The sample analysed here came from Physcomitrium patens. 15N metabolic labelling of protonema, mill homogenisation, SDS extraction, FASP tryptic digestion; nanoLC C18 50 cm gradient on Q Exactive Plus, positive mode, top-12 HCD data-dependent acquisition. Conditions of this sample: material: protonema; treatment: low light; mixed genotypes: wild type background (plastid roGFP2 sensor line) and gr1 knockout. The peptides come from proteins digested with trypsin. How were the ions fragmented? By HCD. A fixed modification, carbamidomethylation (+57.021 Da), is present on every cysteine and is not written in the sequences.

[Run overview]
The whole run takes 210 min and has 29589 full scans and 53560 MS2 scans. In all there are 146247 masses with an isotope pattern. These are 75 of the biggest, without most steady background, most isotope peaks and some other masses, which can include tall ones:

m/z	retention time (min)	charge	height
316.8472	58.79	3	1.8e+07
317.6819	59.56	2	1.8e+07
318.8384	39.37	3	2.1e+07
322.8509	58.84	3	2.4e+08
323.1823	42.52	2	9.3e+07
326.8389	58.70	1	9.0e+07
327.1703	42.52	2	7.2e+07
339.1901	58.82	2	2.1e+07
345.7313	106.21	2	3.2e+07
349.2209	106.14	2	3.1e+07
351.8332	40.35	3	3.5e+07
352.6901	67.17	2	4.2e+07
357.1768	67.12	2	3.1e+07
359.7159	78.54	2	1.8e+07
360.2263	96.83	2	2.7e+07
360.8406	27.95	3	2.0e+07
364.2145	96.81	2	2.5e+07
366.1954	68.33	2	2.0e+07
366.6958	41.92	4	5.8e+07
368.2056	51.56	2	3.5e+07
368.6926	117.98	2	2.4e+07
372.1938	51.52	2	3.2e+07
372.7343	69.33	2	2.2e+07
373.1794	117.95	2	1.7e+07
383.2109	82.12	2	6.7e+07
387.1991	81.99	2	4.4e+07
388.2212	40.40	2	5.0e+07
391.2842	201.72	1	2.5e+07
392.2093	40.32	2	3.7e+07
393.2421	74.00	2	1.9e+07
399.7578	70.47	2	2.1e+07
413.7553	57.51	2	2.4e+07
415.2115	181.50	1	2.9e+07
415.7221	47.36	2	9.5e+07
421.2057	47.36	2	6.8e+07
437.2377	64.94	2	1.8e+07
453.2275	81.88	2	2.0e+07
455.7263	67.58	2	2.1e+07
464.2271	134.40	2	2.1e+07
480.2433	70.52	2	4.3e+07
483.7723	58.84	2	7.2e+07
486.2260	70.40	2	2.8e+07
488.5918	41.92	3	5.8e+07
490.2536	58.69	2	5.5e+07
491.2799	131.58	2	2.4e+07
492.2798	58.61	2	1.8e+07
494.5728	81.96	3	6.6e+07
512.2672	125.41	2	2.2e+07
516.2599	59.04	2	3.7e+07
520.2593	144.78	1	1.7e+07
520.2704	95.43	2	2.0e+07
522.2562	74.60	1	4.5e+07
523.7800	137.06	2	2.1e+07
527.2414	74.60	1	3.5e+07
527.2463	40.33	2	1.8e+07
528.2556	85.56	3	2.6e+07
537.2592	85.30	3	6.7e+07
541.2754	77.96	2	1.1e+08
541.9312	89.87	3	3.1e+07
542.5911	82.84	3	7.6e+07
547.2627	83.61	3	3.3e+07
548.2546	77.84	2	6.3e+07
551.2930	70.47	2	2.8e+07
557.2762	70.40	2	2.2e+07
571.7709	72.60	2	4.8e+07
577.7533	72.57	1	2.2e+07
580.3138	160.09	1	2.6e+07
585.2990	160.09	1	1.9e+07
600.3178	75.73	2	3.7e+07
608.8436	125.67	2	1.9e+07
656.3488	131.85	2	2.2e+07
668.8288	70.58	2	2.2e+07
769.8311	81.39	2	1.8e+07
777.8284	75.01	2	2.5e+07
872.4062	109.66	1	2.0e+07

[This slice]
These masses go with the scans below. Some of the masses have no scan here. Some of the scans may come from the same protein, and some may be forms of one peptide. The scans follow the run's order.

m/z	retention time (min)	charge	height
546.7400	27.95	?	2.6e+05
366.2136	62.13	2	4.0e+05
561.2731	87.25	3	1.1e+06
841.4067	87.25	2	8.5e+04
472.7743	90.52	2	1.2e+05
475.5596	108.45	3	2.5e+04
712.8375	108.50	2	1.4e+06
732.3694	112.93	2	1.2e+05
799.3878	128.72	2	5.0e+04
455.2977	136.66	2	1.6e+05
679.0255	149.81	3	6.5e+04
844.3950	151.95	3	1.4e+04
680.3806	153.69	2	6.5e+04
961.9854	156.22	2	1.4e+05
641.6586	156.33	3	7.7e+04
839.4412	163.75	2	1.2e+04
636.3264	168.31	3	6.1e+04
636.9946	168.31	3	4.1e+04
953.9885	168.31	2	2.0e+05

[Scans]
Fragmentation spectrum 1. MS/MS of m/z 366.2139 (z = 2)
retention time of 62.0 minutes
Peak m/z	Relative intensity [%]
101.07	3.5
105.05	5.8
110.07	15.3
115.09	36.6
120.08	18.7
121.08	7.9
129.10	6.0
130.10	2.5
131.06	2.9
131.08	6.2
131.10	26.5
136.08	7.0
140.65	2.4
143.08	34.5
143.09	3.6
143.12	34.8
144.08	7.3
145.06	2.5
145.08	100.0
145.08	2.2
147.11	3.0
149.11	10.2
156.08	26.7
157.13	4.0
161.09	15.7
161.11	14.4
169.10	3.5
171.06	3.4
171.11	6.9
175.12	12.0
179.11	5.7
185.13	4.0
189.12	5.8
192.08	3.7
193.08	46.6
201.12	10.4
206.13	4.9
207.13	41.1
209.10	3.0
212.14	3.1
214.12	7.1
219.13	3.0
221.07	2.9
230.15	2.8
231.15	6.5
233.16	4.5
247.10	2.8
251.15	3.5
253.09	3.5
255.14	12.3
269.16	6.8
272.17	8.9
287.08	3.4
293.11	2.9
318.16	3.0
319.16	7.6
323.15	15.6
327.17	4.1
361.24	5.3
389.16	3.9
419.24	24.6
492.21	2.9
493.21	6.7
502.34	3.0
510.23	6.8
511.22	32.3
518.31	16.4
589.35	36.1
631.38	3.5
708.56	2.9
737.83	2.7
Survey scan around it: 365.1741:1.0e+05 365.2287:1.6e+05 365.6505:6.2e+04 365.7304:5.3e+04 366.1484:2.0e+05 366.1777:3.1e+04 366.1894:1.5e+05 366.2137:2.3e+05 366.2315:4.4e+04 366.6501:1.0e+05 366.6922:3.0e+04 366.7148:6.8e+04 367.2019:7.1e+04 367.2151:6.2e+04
Top hit: AAAVFPR [strong, 95%]
Annotation: 115.09 = a2; 120.08 = immonium F; 143.08 = b2; 175.12 = y1; 214.12 = b3; 251.15 = y4-NH3^2; 255.14 = y2-NH3; 272.17 = y2; 419.24 = y3; 518.31 = y4; 589.35 = y5

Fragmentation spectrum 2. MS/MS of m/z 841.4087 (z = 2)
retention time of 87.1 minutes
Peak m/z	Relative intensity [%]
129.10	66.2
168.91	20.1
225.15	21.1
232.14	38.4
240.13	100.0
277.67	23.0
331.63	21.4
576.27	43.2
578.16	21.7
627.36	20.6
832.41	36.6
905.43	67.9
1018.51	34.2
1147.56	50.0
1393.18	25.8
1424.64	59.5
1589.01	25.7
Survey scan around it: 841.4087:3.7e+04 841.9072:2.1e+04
Top hit: EKGGYEITIDTQDGR [strong, 90%]
Annotation: 232.14 = y2; 240.13 = b2-H2O; 576.27 = y5; 905.43 = y8; 1018.51 = y9; 1147.56 = y10

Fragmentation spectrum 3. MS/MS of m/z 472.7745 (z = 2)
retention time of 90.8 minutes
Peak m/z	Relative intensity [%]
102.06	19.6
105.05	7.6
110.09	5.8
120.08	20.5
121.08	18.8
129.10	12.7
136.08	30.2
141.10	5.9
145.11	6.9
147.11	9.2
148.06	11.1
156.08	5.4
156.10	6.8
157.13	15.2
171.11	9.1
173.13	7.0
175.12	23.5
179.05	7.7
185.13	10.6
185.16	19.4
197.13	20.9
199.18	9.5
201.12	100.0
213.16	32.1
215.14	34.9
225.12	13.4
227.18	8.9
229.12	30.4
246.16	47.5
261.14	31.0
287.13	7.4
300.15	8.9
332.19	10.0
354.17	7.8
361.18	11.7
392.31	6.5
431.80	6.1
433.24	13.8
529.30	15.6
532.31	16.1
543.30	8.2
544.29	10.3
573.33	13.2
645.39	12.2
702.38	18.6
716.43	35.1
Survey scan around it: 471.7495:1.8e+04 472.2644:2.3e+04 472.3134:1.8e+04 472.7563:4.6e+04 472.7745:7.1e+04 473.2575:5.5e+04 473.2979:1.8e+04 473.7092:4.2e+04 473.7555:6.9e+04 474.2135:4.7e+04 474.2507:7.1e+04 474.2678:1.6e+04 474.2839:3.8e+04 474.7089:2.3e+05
Top hit: DIALVTGQK [very strong, 99%]
Annotation: 129.10 = y1-H2O; 147.11 = y1; 201.12 = a2; 229.12 = b2; 287.13 = int TGQ; 300.15 = b3; 332.19 = y3; 433.24 = y4; 532.31 = y5; 645.39 = y6; 716.43 = y7

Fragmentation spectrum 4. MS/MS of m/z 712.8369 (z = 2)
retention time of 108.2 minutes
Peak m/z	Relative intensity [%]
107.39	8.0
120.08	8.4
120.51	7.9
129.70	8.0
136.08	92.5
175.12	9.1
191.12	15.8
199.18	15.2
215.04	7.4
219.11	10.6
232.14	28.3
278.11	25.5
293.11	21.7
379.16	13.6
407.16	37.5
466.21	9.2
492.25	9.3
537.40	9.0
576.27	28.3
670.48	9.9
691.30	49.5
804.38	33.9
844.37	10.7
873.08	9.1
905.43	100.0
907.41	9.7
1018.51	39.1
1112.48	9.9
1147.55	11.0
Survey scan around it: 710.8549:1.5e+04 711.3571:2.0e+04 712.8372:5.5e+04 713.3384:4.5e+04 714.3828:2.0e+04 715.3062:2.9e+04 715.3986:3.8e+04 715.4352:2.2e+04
Relative to scan 2, the neutral mass is about 257.14 Da lighter. The peaks in common include scan 2's y2, y5, y8, y9 and y10.
Top hit: GGYEITIDTQDGR [very strong, 99%]
Annotation: 136.08 = immonium Y; 175.12 = y1; 232.14 = y2; 278.11 = b3; 293.11 = int YE; 379.16 = a4; 407.16 = b4; 576.27 = y5; 691.30 = y6; 804.38 = y7; 905.43 = y8; 1018.51 = y9; 1147.55 = y10

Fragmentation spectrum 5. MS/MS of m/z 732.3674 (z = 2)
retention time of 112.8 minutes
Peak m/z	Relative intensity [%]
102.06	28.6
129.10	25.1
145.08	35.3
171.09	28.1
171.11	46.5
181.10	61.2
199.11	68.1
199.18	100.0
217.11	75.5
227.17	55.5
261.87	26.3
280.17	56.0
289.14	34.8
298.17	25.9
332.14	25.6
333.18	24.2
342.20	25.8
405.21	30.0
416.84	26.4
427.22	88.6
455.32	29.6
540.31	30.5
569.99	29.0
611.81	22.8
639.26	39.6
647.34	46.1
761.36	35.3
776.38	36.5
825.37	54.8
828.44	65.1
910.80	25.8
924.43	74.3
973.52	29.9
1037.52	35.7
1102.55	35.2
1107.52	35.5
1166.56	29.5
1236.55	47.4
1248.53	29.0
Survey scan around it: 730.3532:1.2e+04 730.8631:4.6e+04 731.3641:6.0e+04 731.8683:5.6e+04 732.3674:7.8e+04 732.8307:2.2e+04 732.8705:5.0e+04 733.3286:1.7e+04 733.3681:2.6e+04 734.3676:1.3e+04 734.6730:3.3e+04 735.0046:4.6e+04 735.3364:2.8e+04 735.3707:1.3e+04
Top hit: PTVEIVSVTDEM(ox)K [very strong, 99%]
Annotation: 102.06 = immonium E; 129.10 = y1-H2O; 171.11 = a2; 181.10 = b2-H2O; 199.11 = b2; 280.17 = b3-H2O; 298.17 = b3; 427.22 = b4; 540.31 = b5; 639.26 = y5; 825.37 = y7; 924.43 = y8; 973.52 = y9-CH4SO; 1037.52 = y9; 1166.56 = y10

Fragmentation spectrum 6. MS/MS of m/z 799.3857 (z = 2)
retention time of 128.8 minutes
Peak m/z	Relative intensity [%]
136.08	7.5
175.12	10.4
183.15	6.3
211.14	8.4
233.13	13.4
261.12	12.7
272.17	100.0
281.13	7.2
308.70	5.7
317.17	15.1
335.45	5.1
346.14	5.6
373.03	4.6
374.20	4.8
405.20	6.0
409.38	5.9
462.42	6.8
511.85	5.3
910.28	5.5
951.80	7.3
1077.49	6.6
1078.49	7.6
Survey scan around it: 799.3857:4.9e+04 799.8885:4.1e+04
Top hit: YPIFAQQAYEDPR [strong, 85%]
Annotation: 136.08 = immonium Y; 175.12 = y1; 183.15 = int PI-CO; 211.14 = int PI; 233.13 = a2; 261.12 = b2; 272.17 = y2; 374.20 = b3; 1077.49 = y9; 1078.49 = y9 iso1

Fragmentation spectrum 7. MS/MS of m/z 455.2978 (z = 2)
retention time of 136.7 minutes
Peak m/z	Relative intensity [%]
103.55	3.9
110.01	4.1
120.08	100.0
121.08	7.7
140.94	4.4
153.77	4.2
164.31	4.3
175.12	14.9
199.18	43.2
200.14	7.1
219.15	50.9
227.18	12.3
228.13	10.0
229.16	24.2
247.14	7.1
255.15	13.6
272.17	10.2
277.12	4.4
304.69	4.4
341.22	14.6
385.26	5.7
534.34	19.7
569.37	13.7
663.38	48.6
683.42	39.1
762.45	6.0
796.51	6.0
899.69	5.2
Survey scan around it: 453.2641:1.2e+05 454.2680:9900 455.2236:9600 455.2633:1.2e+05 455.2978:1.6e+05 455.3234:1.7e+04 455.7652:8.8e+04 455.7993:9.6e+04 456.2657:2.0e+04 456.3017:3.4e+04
Top hit: LLNLALPR [very strong, 99%]
Annotation: 175.12 = y1; 199.18 = a2; 227.18 = b2; 255.15 = y2-NH3; 272.17 = y2; 341.22 = b3; 385.26 = y3; 569.37 = y5; 683.42 = y6; 796.51 = y7

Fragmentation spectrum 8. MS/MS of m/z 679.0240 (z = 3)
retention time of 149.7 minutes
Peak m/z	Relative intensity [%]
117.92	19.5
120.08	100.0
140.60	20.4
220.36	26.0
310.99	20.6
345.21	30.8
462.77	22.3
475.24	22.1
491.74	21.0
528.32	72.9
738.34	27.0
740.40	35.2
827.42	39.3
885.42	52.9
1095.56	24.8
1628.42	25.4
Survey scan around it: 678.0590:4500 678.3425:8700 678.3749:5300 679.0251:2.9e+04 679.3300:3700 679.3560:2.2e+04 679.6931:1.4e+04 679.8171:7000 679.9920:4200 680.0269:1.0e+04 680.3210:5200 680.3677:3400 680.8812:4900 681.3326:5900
Top hit: KYSEMVFPILSPDPAVNK [strong, 90%]
Annotation: 120.08 = immonium F; 491.74 = b8^2; 528.32 = y5; 738.34 = b6; 740.40 = y7; 827.42 = y8; 885.42 = b7; 1095.56 = b9

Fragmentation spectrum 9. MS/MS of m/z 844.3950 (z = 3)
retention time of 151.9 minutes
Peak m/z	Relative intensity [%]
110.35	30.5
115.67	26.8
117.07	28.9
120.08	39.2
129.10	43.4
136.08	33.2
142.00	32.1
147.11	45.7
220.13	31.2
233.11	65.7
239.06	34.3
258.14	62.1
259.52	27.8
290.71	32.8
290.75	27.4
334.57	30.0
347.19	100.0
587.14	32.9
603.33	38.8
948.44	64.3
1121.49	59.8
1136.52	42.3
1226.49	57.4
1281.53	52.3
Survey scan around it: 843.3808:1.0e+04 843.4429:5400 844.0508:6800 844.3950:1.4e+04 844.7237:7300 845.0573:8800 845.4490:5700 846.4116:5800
Top hit: SGLLTSADYNNLCQCETLDDIK picked at isotope +1 [strong, 90%]
Annotation: 117.07 = a2; 129.10 = y1-H2O; 136.08 = immonium Y; 147.11 = y1; 258.14 = b3; 603.33 = y5; 1136.52 = b11; 1281.53 = y10

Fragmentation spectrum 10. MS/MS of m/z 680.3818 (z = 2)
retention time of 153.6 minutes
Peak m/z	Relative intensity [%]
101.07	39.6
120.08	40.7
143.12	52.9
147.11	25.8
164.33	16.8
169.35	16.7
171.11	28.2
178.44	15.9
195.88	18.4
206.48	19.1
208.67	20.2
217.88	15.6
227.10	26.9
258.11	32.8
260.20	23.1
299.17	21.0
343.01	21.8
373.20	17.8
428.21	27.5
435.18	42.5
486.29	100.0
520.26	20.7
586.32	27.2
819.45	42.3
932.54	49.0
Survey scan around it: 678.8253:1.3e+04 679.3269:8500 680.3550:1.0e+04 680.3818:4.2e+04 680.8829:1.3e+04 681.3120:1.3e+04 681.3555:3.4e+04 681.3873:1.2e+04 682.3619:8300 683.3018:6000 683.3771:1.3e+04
Top hit: GLQEISVFPEIK [very strong, 99%]
Annotation: 101.07 = immonium Q; 120.08 = immonium F; 143.12 = a2; 147.11 = y1; 171.11 = b2; 227.10 = int PE; 258.11 = int QE; 260.20 = y2; 299.17 = b3; 428.21 = b4; 486.29 = y4; 586.32 = y10-H2O^2; 819.45 = y7; 932.54 = y8

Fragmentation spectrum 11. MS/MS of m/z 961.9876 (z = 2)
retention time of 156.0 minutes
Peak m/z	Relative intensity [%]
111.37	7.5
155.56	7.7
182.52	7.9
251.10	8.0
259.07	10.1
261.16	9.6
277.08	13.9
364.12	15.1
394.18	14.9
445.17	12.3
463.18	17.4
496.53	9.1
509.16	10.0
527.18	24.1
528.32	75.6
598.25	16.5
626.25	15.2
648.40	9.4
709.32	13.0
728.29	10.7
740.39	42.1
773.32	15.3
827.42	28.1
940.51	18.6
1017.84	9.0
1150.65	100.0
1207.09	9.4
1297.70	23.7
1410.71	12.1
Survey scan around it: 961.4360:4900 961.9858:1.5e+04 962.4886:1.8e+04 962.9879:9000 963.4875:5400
Compared with scan 8, the neutral mass is about 112.09 Da lighter. Shared peaks include scan 8's y5, y7 and y8. Shifted by that mass: scan 8's b6 to 626.25 (b5 here), b7 to 773.32 (b6 here).
Top hit: YSEM(ox)VFPILSPDPAVNK [very strong, 99%]
Annotation: 251.10 = b2; 259.07 = int EM(ox)-H2O; 261.16 = y2; 277.08 = int EM(ox); 364.12 = int SEM(ox); 394.18 = int M(ox)VF; 463.18 = b4-CH4SO; 509.16 = b4-H2O; 527.18 = b4; 528.32 = y5; 598.25 = a5; 626.25 = b5; 709.32 = b6-CH4SO; 740.39 = y7; 773.32 = b6; 827.42 = y8; 940.51 = y9; 1150.65 = y11; 1297.70 = y12

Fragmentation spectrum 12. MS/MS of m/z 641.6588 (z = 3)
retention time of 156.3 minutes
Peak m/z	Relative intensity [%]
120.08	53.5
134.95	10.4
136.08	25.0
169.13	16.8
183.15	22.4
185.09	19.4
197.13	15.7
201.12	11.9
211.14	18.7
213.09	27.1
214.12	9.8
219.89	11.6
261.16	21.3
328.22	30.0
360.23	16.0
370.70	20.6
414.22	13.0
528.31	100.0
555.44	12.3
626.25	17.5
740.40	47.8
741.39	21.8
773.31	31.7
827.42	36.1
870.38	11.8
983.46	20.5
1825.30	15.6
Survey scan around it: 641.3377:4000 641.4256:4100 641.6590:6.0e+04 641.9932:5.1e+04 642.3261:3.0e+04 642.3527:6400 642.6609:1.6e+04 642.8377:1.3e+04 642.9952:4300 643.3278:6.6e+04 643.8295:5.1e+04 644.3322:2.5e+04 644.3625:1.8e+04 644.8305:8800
The same neutral mass as scan 11, at another charge and at about the same time. Recurring here: scan 11's b5, b6, y2, y5, y7 and y8.
Top hit: YSEM(ox)VFPILSPDPAVNK [very strong, 99%]
Annotation: 120.08 = immonium F; 136.08 = immonium Y; 183.15 = int PI-CO; 185.09 = int SP; 201.12 = int LS; 211.14 = int PI; 213.09 = int PD; 214.12 = int VN; 261.16 = y2; 360.23 = y3; 370.70 = y7^2; 414.22 = y8^2; 528.31 = y5; 626.25 = b5; 740.40 = y7; 773.31 = b6; 827.42 = y8; 870.38 = b7; 983.46 = b8

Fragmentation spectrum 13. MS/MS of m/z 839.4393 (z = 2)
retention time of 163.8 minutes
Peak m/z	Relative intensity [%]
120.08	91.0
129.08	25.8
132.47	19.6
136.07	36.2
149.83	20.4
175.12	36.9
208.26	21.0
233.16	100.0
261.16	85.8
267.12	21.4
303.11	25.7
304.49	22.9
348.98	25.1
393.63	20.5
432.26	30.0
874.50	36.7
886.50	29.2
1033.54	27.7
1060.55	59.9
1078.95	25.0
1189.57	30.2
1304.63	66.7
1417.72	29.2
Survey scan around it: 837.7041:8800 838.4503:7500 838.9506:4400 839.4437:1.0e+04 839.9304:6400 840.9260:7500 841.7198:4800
Top hit: LFLDEGETVIETVGR [strong, 90%]
Annotation: 120.08 = immonium F; 175.12 = y1; 233.16 = a2; 261.16 = b2; 432.26 = y4; 874.50 = y8; 1060.55 = y10; 1304.63 = y12; 1417.72 = y13

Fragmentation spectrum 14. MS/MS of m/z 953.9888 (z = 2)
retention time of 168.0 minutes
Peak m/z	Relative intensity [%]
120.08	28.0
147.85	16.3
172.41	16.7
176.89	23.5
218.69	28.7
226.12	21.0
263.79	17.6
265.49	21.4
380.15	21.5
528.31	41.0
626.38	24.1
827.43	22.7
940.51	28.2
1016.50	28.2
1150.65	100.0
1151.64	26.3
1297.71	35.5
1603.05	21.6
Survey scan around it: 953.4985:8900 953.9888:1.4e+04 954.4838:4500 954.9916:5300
Relative to scan 11, the neutral mass is about 16.00 Da lighter. Shared peaks include scan 11's y5, y8, y9, y11 and y12.
Top hit: YSEMVFPILSPDPAVNK [strong, 90%]
Annotation: 120.08 = immonium F; 380.15 = b3; 528.31 = y5; 827.43 = y8; 940.51 = y9; 1150.65 = y11; 1297.71 = y12

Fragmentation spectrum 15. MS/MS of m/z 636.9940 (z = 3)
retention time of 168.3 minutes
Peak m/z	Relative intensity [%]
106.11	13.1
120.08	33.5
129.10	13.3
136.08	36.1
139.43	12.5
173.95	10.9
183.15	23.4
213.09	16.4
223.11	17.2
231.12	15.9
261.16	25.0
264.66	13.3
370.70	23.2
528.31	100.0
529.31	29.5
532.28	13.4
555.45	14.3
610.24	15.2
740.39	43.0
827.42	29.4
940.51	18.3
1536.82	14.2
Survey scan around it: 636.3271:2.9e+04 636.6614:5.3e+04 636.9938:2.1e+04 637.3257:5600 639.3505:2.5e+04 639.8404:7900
Top hit: YSEMVFPILSPDPAVNK picked at isotope +2 [strong, 90%]
Annotation: 120.08 = immonium F; 129.10 = y1-H2O; 136.08 = immonium Y; 213.09 = int PD; 223.11 = a2; 231.12 = int MV; 261.16 = y2; 264.66 = y5^2; 370.70 = y7^2; 528.31 = y5; 610.24 = b5; 740.39 = y7; 827.42 = y8; 940.51 = y9

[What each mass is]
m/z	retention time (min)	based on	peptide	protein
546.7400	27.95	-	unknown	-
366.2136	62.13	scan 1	AAAVFPR	60S ribosomal protein L13 (A0A2K1L9U4)
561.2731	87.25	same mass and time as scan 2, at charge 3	EKGGYEITIDTQDGR	petA
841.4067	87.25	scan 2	EKGGYEITIDTQDGR	petA
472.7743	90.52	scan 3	DIALVTGQK	a variant or close relative of Large ribosomal subunit protein uL5c (A0A2K1L1W3)
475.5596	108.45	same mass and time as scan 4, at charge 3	GGYEITIDTQDGR	petA
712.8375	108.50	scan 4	GGYEITIDTQDGR	petA
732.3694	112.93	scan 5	PTVEIVSVTDEM(ox)K	60S ribosomal protein L13 (A0A2K1L9U4)
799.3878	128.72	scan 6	YPIFAQQAYEDPR	petA
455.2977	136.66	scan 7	LLNLALPR	Large ribosomal subunit protein uL5c (A0A2K1L1W3)
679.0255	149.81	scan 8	KYSEMVFPILSPDPAVNK	petA
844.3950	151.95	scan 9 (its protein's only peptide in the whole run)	SGLLTSADYNNLCQCETLDDIK picked at isotope +1	V-type proton ATPase subunit (A9U0C7) (rests on one peptide)
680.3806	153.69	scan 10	GLQEISVFPEIK	Large ribosomal subunit protein uL5c (A0A2K1L1W3)
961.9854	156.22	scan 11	YSEM(ox)VFPILSPDPAVNK	petA
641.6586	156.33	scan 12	YSEM(ox)VFPILSPDPAVNK	petA
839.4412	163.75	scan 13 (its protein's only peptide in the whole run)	LFLDEGETVIETVGR	C-terminal processing peptidase (A0A7I4B386) (rests on one peptide)
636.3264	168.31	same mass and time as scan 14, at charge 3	YSEMVFPILSPDPAVNK	petA
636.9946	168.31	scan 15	YSEMVFPILSPDPAVNK picked at isotope +2	petA
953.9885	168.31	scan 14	YSEMVFPILSPDPAVNK	petA

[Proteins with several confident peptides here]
- Scans 1 and 5: 2 peptides of 60S ribosomal protein L13 (PHYPA_001207, A0A2K1L9U4). These scans cover residues 116-122 and 235-247 of its 281 residues.
- Scans 2, 4, 6, 8, 11, 12, 14 and 15: 5 peptides of Cytochrome f (petA, Q6YXL3). These scans cover residues 36-48, 157-174 and 221-235 of its 319 residues.
- Scans 3, 7 and 10: 3 peptides of Large ribosomal subunit protein uL5c (PHYPA_002810, A0A2K1L1W3) or of its close relatives.